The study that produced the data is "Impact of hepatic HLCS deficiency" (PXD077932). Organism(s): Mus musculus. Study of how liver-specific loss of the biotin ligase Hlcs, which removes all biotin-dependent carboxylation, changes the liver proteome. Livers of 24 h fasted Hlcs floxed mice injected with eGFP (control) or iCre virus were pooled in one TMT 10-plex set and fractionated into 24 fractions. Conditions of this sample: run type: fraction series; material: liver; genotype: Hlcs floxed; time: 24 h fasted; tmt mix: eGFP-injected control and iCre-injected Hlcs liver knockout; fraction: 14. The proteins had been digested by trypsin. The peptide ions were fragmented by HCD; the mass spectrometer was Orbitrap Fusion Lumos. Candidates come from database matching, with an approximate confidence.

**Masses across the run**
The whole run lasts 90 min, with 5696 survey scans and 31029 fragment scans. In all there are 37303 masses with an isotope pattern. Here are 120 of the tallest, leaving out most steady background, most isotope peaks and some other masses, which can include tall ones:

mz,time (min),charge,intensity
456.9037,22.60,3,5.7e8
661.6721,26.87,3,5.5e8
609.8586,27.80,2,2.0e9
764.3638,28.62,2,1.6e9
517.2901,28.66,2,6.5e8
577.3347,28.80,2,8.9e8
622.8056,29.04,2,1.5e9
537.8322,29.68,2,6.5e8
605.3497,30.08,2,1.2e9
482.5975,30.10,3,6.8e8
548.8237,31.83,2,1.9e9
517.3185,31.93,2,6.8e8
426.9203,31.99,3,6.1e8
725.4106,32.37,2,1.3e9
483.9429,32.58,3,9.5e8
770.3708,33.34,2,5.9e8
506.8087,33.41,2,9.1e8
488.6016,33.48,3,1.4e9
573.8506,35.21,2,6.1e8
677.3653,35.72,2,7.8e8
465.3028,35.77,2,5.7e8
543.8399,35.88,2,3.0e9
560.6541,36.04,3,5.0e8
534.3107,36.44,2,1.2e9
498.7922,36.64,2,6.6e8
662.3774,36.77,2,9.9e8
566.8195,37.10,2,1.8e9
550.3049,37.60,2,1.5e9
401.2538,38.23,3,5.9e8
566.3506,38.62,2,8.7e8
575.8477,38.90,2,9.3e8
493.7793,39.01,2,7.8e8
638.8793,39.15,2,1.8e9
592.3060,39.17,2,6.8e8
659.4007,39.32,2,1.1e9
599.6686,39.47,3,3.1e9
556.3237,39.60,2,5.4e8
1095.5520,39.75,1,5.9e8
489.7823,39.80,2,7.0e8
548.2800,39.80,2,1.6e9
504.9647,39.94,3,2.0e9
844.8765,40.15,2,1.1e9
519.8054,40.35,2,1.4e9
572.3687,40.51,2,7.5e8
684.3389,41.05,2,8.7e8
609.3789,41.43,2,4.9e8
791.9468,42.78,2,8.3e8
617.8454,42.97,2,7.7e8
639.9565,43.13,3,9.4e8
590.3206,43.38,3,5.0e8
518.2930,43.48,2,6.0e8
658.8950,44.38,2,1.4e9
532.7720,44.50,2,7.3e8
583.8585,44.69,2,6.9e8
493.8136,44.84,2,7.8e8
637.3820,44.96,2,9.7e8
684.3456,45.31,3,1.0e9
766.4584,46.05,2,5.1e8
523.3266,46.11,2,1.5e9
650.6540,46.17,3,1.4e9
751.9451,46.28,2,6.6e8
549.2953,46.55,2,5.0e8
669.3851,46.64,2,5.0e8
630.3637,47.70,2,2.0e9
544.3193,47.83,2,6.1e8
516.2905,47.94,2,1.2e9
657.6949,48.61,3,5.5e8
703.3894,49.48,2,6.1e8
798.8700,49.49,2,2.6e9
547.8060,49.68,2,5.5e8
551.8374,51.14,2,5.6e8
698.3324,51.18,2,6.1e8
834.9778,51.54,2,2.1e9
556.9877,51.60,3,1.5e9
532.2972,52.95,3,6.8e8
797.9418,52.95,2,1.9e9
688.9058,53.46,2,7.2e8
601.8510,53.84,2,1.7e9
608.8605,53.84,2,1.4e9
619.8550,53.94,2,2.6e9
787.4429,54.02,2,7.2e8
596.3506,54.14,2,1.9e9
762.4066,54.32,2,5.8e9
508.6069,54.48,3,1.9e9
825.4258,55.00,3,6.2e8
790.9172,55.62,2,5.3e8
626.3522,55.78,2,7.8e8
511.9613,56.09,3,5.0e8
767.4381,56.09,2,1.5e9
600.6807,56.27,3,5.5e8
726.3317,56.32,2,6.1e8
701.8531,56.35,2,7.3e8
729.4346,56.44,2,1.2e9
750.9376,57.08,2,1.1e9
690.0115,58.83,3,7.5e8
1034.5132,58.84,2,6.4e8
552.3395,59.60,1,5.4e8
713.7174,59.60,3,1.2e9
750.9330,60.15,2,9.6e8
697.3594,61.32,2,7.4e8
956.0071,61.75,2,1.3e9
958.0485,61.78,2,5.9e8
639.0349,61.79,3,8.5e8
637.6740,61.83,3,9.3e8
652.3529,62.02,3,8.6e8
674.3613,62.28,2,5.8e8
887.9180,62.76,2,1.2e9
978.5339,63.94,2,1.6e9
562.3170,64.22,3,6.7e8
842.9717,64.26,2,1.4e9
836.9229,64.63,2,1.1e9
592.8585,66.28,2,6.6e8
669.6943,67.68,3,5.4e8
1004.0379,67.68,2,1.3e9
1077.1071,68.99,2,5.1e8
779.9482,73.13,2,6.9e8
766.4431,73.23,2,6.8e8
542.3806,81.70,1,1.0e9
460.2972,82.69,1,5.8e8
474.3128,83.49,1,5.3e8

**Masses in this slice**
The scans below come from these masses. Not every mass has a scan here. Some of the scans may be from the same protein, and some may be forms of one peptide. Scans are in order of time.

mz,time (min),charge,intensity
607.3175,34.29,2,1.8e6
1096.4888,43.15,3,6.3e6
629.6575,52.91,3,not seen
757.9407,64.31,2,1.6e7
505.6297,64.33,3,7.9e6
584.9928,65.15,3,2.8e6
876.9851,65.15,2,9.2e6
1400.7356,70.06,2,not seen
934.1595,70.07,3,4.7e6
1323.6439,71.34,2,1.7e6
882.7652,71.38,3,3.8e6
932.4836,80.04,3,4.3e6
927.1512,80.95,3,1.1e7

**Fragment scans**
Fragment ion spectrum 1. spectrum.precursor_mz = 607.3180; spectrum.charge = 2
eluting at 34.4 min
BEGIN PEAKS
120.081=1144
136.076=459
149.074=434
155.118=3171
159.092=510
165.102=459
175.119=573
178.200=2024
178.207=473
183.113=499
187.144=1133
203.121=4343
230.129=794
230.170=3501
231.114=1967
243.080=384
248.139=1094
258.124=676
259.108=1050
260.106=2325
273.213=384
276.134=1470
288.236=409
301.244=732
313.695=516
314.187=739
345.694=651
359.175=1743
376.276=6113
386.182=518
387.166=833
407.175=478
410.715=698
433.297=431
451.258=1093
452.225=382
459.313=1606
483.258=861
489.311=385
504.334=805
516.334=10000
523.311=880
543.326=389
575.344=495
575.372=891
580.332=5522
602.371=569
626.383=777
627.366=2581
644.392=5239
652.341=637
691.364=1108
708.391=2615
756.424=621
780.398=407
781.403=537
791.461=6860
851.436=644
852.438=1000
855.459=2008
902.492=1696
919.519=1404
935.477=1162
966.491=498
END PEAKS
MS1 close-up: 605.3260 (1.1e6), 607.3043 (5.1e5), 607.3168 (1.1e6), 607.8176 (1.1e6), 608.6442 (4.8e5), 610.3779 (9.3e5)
Explained peaks: 120.081 -> imm F; 203.121 -> a(2); 230.170 -> tag ion; 231.114 -> b(2); 359.175 -> b(3); 376.276 -> y(1); 407.175 -> internal-MQF; 459.313 -> y(2)-CH4SO; 516.334 -> y(3)-CH4SO; 523.311 -> y(2); 580.332 -> y(3); 644.392 -> y(4)-CH4SO; 691.364 -> y(4)-NH3; 708.391 -> y(4); 791.461 -> y(5)-CH4SO; 855.459 -> y(5); 919.519 -> y(6)-CH4SO; 966.491 -> y(6)-NH3
Best hit: VMQFQGM(+15.99)K(+229.16) - very strong
Source protein: Legumain (Lgmn, O89017)

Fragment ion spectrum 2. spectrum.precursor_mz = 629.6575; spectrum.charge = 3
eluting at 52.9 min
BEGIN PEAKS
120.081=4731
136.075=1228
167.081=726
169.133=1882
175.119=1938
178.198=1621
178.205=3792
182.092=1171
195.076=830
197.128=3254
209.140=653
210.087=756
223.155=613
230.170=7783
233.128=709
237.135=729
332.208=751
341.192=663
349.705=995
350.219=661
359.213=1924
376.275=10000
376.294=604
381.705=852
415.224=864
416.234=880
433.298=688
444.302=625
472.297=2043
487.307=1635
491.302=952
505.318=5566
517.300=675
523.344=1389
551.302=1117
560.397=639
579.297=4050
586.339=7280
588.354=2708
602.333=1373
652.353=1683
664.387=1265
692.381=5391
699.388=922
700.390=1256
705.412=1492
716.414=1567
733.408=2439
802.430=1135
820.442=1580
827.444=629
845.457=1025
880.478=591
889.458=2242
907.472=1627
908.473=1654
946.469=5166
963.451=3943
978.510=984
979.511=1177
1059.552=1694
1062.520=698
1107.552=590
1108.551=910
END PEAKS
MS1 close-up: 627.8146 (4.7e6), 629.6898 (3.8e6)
Explained peaks: 120.081 -> imm F; 230.170 -> tag ion; 359.213 -> b(1); 376.275 -> y(1); 381.705 -> y(4)-H2O²⁺; 444.302 -> a(2); 472.297 -> b(2); 487.307 -> y(2)-H2O; 505.318 -> y(2); 586.339 -> b(3); 588.354 -> y(3)-CH4SO; 652.353 -> y(3); 705.412 -> a(4); 716.414 -> y(4)-CH4SO; 733.408 -> b(4); 802.430 -> b(5)-H2O; 820.442 -> b(5); 845.457 -> y(5)-CH4SO; 889.458 -> b(6)-H2O; 907.472 -> b(6); 908.473 -> b(6) 13C; 978.510 -> b(7); 979.511 -> b(7) 13C; 1107.552 -> b(8)
Best hit: (+229.16)-ELNFSSAEQM(+15.99)EK(+229.16) - very strong
Source protein: Retinal rod rhodopsin-sensitive cGMP 3',5'-cyclic phosphodiesterase subunit delta (Pde6d, O55057)

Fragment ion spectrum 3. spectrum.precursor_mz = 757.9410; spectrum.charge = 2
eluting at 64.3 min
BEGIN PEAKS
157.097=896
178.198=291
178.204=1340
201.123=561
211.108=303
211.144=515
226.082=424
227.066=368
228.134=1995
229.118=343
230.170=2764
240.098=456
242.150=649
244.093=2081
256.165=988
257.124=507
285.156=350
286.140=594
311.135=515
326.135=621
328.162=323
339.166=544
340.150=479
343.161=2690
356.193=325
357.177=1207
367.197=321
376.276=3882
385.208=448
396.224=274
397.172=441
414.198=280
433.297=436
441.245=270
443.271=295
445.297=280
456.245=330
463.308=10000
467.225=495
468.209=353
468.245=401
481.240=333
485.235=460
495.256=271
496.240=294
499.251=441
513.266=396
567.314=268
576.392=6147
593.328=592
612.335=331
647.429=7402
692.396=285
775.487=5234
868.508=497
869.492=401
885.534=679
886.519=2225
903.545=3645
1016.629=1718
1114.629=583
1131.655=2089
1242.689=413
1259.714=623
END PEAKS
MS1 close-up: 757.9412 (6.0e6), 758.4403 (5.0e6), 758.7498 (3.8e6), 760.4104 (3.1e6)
Explained peaks: 157.097 -> b(2); 201.123 -> internal-IS; 228.134 -> internal-VQ; 229.118 -> internal-DL; 230.170 -> tag ion; 242.150 -> internal-LQ; 244.093 -> internal-QD; 256.165 -> b(3); 257.124 -> internal-QQ; 328.162 -> internal-QQA; 343.161 -> internal-VQD; 357.177 -> internal-QDL; 367.197 -> b(4)-NH3; 376.276 -> y(1); 441.245 -> internal-LQQA; 443.271 -> y(6)-H2O²⁺; 445.297 -> y(2)-H2O; 456.245 -> internal-VQDL; 463.308 -> y(2); 481.240 -> b(5)-H2O; 485.235 -> internal-QDLQ; 499.251 -> b(5); 576.392 -> y(3); 612.335 -> b(6); 647.429 -> y(4); 775.487 -> y(5); 885.534 -> y(6)-H2O; 886.519 -> y(6)-NH3; 903.545 -> y(6); 1016.629 -> y(7); 1114.629 -> y(8)-NH3; 1131.655 -> y(8); 1242.689 -> y(9)-NH3; 1259.714 -> y(9)
Best hit: GVVQDLQQAISK(+229.16) - very strong
Source protein: Elongation factor 1-delta (Eef1d, P57776)

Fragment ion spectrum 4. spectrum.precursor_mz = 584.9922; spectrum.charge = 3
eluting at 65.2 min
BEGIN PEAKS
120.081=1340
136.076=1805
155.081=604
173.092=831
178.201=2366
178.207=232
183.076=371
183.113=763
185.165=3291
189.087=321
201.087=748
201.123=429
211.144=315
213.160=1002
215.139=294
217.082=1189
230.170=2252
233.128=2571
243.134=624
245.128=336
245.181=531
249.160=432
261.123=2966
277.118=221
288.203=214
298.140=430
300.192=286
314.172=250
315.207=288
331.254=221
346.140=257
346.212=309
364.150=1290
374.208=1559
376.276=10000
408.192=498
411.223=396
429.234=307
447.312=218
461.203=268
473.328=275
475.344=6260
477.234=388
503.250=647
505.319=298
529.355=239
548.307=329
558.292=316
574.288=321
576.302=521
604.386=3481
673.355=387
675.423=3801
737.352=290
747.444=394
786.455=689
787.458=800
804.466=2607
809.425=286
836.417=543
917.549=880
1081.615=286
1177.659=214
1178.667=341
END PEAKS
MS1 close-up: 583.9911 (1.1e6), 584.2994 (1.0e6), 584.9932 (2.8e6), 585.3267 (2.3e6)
Explained peaks: 120.081 -> imm F; 136.076 -> imm Y; 173.092 -> internal-EA-CO; 183.076 -> internal-EA-H2O; 185.165 -> a(2); 189.087 -> internal-SE-CO; 201.087 -> internal-EA; 213.160 -> b(2); 215.139 -> internal-IE-CO; 217.082 -> internal-SE; 230.170 -> tag ion; 233.128 -> internal-PY-CO; 243.134 -> internal-IE; 245.128 -> internal-FP; 261.123 -> internal-PY; 277.118 -> internal-EF; 300.192 -> b(3); 314.172 -> internal-IEA; 346.140 -> internal-SEF-H2O; 364.150 -> internal-SEF; 374.208 -> internal-PYI; 376.276 -> y(1); 408.192 -> internal-FPY; 411.223 -> b(4)-H2O; 429.234 -> b(4); 461.203 -> internal-SEFP; 475.344 -> y(2); 477.234 -> internal-YIEA; 503.250 -> internal-PYIE; 548.307 -> a(5); 558.292 -> b(5)-H2O; 574.288 -> internal-PYIEA; 576.302 -> b(5); 604.386 -> y(3); 673.355 -> b(6); 675.423 -> y(4); 786.455 -> y(5)-H2O; 804.466 -> y(5); 836.417 -> b(7); 917.549 -> y(6); 1177.659 -> y(8)
Best hit: LVSEFPYIEAEVK(+229.16) - very strong
Source protein: Glycerol-3-phosphate dehydrogenase, mitochondrial (Gpd2, Q64521)

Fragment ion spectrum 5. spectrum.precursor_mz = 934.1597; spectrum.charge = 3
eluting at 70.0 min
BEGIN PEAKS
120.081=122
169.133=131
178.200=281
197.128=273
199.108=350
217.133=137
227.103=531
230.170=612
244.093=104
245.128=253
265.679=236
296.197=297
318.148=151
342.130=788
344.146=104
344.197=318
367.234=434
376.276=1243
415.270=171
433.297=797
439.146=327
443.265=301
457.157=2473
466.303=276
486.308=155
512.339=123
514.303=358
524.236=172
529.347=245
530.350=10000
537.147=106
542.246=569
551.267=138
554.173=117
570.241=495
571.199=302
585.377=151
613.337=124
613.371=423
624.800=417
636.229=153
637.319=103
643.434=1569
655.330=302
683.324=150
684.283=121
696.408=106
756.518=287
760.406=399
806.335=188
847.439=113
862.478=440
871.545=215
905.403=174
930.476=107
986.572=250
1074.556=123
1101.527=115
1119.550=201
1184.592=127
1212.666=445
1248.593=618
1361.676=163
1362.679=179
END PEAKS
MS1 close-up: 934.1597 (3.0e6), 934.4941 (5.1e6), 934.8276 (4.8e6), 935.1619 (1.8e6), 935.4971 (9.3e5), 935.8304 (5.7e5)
Explained peaks: 120.081 -> imm F; 169.133 -> internal-PV-CO; 197.128 -> internal-PV; 199.108 -> internal-PE-CO; 217.133 -> a(2); 227.103 -> internal-PE; 230.170 -> tag ion; 244.093 -> internal-NE; 245.128 -> b(2); 265.679 -> y(3)²⁺; 296.197 -> internal-PVV; 318.148 -> internal-AVM(+15.99); 342.130 -> internal-PED; 344.146 -> internal-DDL; 344.197 -> b(3); 367.234 -> internal-PVVA; 376.276 -> y(1); 415.270 -> a(4); 433.297 -> y(2); 443.265 -> b(4); 457.157 -> internal-PEDD; 466.303 -> internal-PVVAV; 486.308 -> a(5); 512.339 -> y(3)-H2O; 514.303 -> b(5); 530.350 -> y(3); 570.241 -> internal-PEDDL; 585.377 -> a(6); 613.337 -> internal-PVVAVM(+15.99); 613.371 -> b(6); 643.434 -> y(4); 683.324 -> internal-PEDDLL; 696.408 -> b(7)-CH4SO; 756.518 -> y(5); 760.406 -> b(7); 847.439 -> b(8); 871.545 -> y(6); 930.476 -> b(9)-H2O; 986.572 -> y(7); 1119.550 -> b(11); 1184.592 -> b(12)-CH4SO; 1212.666 -> y(9); 1248.593 -> b(12); 1361.676 -> b(13); 1362.679 -> b(13) 13C
Best hit: FPVVAVM(+15.99)STGNELLNPEDDLLPGK(+229.16) - very strong
Source protein: Gephyrin (Gphn, Q8BUV3)

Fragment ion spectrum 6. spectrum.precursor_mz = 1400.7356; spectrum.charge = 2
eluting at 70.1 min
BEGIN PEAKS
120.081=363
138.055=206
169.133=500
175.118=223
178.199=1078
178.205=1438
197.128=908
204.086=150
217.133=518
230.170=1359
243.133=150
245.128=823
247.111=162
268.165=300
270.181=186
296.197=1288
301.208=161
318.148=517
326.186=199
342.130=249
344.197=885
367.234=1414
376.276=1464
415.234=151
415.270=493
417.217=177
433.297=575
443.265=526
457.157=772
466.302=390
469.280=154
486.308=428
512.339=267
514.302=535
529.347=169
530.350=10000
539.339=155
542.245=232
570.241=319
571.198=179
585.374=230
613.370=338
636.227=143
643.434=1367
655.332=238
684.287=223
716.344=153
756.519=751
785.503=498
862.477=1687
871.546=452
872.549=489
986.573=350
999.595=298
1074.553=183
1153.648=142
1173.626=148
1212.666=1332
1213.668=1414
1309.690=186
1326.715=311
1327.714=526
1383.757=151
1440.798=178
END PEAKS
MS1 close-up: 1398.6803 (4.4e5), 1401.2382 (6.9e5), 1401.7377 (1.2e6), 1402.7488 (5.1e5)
The same neutral mass as scan 5, in a different charge state and at about the same time. Recurring here: scan 5's y(1), y(2), y(3), y(4), y(5), y(6), y(7) and y(9).
Explained peaks: 120.081 -> imm F; 169.133 -> internal-PV-CO; 197.128 -> internal-PV; 217.133 -> a(2); 230.170 -> tag ion; 243.133 -> internal-EL; 245.128 -> b(2); 247.111 -> internal-VM(+15.99); 268.165 -> internal-LPG; 270.181 -> internal-VVA; 296.197 -> internal-PVV; 318.148 -> internal-AVM(+15.99); 326.186 -> b(3)-H2O; 342.130 -> internal-PED; 344.197 -> b(3); 367.234 -> internal-PVVA; 376.276 -> y(1); 415.270 -> a(4); 417.217 -> internal-VAVM(+15.99); 433.297 -> y(2); 443.265 -> b(4); 457.157 -> internal-PEDD; 466.302 -> internal-PVVAV; 486.308 -> a(5); 512.339 -> y(3)-H2O; 514.302 -> b(5); 530.350 -> y(3); 570.241 -> internal-PEDDL; 585.374 -> a(6); 613.370 -> b(6); 643.434 -> y(4); 756.519 -> y(5); 871.546 -> y(6); 872.549 -> y(6) 13C; 986.573 -> y(7); 1212.666 -> y(9); 1213.668 -> y(9) 13C; 1309.690 -> y(10)-NH3; 1326.715 -> y(10)
Best hit: FPVVAVM(+15.99)STGNELLNPEDDLLPGK(+229.16) - very strong
Source protein: Gephyrin (Gphn, Q8BUV3)

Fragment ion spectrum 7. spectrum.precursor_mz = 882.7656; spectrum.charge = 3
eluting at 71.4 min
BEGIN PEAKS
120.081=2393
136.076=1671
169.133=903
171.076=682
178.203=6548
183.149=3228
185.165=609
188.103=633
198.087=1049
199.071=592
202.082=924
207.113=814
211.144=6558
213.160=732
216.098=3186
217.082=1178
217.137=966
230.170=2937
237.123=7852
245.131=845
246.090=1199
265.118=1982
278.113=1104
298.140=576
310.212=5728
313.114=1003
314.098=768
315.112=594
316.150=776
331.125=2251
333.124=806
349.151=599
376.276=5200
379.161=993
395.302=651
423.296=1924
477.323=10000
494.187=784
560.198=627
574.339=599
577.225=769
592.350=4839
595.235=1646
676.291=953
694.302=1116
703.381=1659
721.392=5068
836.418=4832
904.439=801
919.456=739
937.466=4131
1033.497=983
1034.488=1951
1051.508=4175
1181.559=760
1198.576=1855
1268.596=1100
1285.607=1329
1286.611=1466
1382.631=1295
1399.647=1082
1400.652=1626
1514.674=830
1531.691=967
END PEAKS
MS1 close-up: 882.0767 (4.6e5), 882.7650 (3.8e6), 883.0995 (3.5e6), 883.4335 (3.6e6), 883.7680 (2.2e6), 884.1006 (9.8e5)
Explained peaks: 120.081 -> imm F; 136.076 -> imm Y; 183.149 -> internal-PL-CO; 185.165 -> internal-LV-CO; 188.103 -> internal-NT-CO; 198.087 -> internal-NT-H2O; 199.071 -> internal-TD-H2O; 202.082 -> internal-NS; 211.144 -> internal-PL; 213.160 -> internal-LV; 216.098 -> internal-NT; 217.082 -> internal-TD; 217.137 -> internal-LM-CO; 230.170 -> tag ion; 237.123 -> a(2); 245.131 -> internal-LM; 246.090 -> internal-MN; 265.118 -> b(2); 278.113 -> internal-YN; 298.140 -> internal-TDV-H2O; 310.212 -> internal-VPL; 313.114 -> internal-NTD-H2O; 315.112 -> internal-MNS-H2O; 316.150 -> internal-TDV; 331.125 -> internal-NTD; 333.124 -> internal-MNS; 349.151 -> internal-NSF; 376.276 -> y(1); 379.161 -> b(3); 423.296 -> internal-PLVL; 477.323 -> y(2); 494.187 -> internal-YNTD; 574.339 -> y(3)-H2O; 577.225 -> b(5)-H2O; 592.350 -> y(3); 595.235 -> b(5); 676.291 -> b(6)-H2O; 694.302 -> b(6); 703.381 -> y(4)-H2O; 721.392 -> y(4); 836.418 -> y(5); 904.439 -> b(8); 919.456 -> y(6)-H2O; 937.466 -> y(6); 1033.497 -> y(7)-H2O; 1034.488 -> y(7)-NH3; 1051.508 -> y(7); 1181.559 -> y(8)-NH3; 1198.576 -> y(8); 1285.607 -> y(9); 1286.611 -> y(9) 13C; 1382.631 -> y(10)-NH3; 1399.647 -> y(10); 1400.652 -> y(10) 13C
Best hit: TYNTDVPLVLMNSFNTDEDTK(+229.16) - very strong
Source protein: UTP--glucose-1-phosphate uridylyltransferase (Ugp2, Q91ZJ5)

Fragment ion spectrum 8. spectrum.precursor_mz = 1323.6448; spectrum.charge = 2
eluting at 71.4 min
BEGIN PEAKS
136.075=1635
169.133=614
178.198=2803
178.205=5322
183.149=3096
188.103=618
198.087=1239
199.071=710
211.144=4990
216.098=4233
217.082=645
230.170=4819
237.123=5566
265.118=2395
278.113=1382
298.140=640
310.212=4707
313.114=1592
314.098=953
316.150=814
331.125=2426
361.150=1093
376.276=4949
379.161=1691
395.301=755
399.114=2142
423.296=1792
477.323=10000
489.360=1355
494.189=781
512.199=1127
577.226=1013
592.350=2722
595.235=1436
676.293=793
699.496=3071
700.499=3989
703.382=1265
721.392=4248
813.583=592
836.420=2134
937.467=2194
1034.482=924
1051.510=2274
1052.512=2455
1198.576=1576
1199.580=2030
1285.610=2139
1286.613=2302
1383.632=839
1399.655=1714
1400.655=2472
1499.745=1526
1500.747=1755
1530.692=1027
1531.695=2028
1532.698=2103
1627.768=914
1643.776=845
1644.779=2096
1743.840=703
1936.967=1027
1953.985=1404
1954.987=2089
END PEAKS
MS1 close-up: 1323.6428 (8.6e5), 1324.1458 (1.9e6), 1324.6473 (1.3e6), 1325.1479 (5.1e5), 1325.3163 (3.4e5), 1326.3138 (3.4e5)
The same neutral mass as scan 7, in a different charge state and at about the same time. The peaks in common include that scan's y(3), y(4), y(5), y(6), y(7), y(8), y(9) and y(10).
Explained peaks: 136.075 -> imm Y; 230.170 -> tag ion; 237.123 -> a(2); 265.118 -> b(2); 298.140 -> internal-TDV-H2O; 310.212 -> internal-VPL; 313.114 -> internal-NTD-H2O; 316.150 -> internal-TDV; 331.125 -> internal-NTD; 361.150 -> b(3)-H2O; 376.276 -> y(1); 379.161 -> b(3); 423.296 -> internal-PLVL; 477.323 -> y(2); 494.189 -> internal-YNTD; 577.226 -> b(5)-H2O; 592.350 -> y(3); 595.235 -> b(5); 676.293 -> b(6)-H2O; 703.382 -> y(4)-H2O; 721.392 -> y(4); 836.420 -> y(5); 937.467 -> y(6); 1034.482 -> y(7)-NH3; 1051.510 -> y(7); 1052.512 -> y(7) 13C; 1198.576 -> y(8); 1199.580 -> y(8) 13C; 1285.610 -> y(9); 1286.613 -> y(9) 13C; 1399.655 -> y(10); 1400.655 -> y(10) 13C; 1530.692 -> y(11); 1643.776 -> y(12)
Best hit: TYNTDVPLVLMNSFNTDEDTK(+229.16) - very strong
Source protein: UTP--glucose-1-phosphate uridylyltransferase (Ugp2, Q91ZJ5)

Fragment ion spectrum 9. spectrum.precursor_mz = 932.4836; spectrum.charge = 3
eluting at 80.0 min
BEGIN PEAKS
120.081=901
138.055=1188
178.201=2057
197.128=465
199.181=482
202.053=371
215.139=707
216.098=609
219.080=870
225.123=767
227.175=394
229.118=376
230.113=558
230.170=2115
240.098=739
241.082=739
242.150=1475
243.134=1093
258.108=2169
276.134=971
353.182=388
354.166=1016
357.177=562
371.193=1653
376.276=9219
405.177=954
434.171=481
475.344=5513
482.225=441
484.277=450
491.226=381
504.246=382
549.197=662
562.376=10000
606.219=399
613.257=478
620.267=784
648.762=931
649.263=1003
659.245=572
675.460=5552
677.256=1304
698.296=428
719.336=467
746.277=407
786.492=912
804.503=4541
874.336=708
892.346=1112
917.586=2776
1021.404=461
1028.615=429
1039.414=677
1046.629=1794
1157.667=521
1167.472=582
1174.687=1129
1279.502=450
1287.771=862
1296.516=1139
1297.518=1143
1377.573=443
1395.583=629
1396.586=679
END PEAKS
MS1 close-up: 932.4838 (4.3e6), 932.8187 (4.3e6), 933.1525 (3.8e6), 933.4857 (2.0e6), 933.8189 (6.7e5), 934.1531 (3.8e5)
Explained peaks: 120.081 -> imm F; 199.181 -> internal-IL-CO; 215.139 -> internal-EL-CO; 216.098 -> internal-SQ; 219.080 -> b(2); 225.123 -> internal-EL-H2O; 227.175 -> internal-IL; 229.118 -> internal-EV; 230.113 -> internal-QE-CO; 230.170 -> tag ion; 240.098 -> internal-QE-H2O; 242.150 -> internal-LQ; 243.134 -> internal-EL; 258.108 -> internal-QE; 276.134 -> internal-QF; 353.182 -> internal-LQE-H2O; 357.177 -> internal-QEV; 371.193 -> internal-LQE; 376.276 -> y(1); 405.177 -> internal-FQE; 434.171 -> b(4); 475.344 -> y(2); 484.277 -> internal-ILQE; 491.226 -> internal-SQFQ; 504.246 -> internal-FQEV; 549.197 -> b(5); 562.376 -> y(3); 606.219 -> b(6); 613.257 -> b(7)-CH4SO; 649.263 -> a(7); 659.245 -> b(7)-H2O; 675.460 -> y(4); 677.256 -> b(7); 746.277 -> b(8)-H2O; 786.492 -> y(5)-H2O; 804.503 -> y(5); 874.336 -> b(9)-H2O; 892.346 -> b(9); 917.586 -> y(6); 1021.404 -> b(10)-H2O; 1028.615 -> y(7)-H2O; 1039.414 -> b(10); 1046.629 -> y(7); 1157.667 -> y(8)-NH3; 1167.472 -> b(11); 1174.687 -> y(8); 1287.771 -> y(9); 1296.516 -> b(12); 1297.518 -> b(12) 13C; 1377.573 -> b(13)-H2O; 1395.583 -> b(13); 1396.586 -> b(13) 13C
Best hit: AM(+15.99)SQDGASQFQEVILQELELSVK(+229.16) - very strong
Source protein: UTP--glucose-1-phosphate uridylyltransferase (Ugp2, Q91ZJ5)

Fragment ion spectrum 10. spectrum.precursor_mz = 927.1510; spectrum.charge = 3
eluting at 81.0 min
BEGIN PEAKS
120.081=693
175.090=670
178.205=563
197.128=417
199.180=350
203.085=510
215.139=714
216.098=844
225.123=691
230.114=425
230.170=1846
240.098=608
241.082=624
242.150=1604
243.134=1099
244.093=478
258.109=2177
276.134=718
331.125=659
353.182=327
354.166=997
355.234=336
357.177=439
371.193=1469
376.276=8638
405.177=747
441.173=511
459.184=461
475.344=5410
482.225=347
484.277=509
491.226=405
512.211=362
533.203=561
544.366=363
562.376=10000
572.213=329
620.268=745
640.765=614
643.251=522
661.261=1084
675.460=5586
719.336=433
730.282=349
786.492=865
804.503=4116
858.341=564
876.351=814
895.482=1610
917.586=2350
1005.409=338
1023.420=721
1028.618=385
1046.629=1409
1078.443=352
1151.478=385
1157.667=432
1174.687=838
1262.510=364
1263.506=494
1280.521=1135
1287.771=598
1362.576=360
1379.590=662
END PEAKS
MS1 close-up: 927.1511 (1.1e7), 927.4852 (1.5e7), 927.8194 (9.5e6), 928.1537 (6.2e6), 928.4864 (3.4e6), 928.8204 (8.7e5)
Relative to scan 9, the neutral mass is about 16.00 Da lighter. Shared peaks include that scan's y(2), y(3), y(4), y(5), y(6), y(7), y(8) and y(9). Moved by the same mass: that scan's b(2) to 203.085, b(5) to 533.203, b(7) to 661.261, b(9) to 876.351, b(10) to 1023.420.
Explained peaks: 120.081 -> imm F; 175.090 -> a(2); 203.085 -> b(2); 215.139 -> internal-EL-CO; 216.098 -> internal-SQ; 225.123 -> internal-EL-H2O; 230.114 -> internal-QE-CO; 230.170 -> tag ion; 240.098 -> internal-QE-H2O; 242.150 -> internal-LQ; 243.134 -> internal-EL; 244.093 -> internal-QD; 258.109 -> internal-QE; 276.134 -> internal-QF; 331.125 -> internal-SQD; 353.182 -> internal-LQE-H2O; 355.234 -> internal-ILQ; 357.177 -> internal-QEV; 371.193 -> internal-LQE; 376.276 -> y(1); 405.177 -> internal-FQE; 475.344 -> y(2); 484.277 -> internal-ILQE; 491.226 -> internal-SQFQ; 533.203 -> b(5); 544.366 -> y(3)-H2O; 562.376 -> y(3); 572.213 -> b(6)-H2O; 643.251 -> b(7)-H2O; 661.261 -> b(7); 675.460 -> y(4); 730.282 -> b(8)-H2O; 786.492 -> y(5)-H2O; 804.503 -> y(5); 858.341 -> b(9)-H2O; 876.351 -> b(9); 917.586 -> y(6); 1005.409 -> b(10)-H2O; 1023.420 -> b(10); 1028.618 -> y(7)-H2O; 1046.629 -> y(7); 1151.478 -> b(11); 1157.667 -> y(8)-NH3; 1174.687 -> y(8); 1262.510 -> b(12)-H2O; 1263.506 -> b(12)-NH3; 1280.521 -> b(12); 1287.771 -> y(9); 1379.590 -> b(13)
Best hit: AMSQDGASQFQEVILQELELSVK(+229.16) - very strong
Source protein: UTP--glucose-1-phosphate uridylyltransferase (Ugp2, Q91ZJ5)

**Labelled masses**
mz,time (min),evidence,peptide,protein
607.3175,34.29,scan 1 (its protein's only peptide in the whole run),VMQFQGM(+15.99)K(+229.16),Lgmn (rests on one peptide)
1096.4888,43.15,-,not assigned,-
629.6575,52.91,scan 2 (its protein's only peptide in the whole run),(+229.16)-ELNFSSAEQM(+15.99)EK(+229.16),Pde6d (rests on one peptide)
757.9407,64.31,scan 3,GVVQDLQQAISK(+229.16),Eef1d
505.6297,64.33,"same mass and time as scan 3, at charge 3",GVVQDLQQAISK(+229.16),Eef1d
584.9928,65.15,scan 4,LVSEFPYIEAEVK(+229.16),Gpd2
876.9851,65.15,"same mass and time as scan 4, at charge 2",LVSEFPYIEAEVK(+229.16),Gpd2
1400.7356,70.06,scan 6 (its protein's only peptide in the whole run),FPVVAVM(+15.99)STGNELLNPEDDLLPGK(+229.16),Gphn (rests on one peptide)
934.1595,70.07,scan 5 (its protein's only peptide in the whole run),FPVVAVM(+15.99)STGNELLNPEDDLLPGK(+229.16),Gphn (rests on one peptide)
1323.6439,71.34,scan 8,TYNTDVPLVLMNSFNTDEDTK(+229.16),Ugp2
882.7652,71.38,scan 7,TYNTDVPLVLMNSFNTDEDTK(+229.16),Ugp2
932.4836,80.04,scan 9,AM(+15.99)SQDGASQFQEVILQELELSVK(+229.16),Ugp2
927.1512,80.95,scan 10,AMSQDGASQFQEVILQELELSVK(+229.16),Ugp2

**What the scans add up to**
- Scans 7, 8, 9 and 10: 2 peptides of UTP--glucose-1-phosphate uridylyltransferase (Ugp2, Q91ZJ5). These scans cover residues 11-33 and 152-172 of its 508 residues.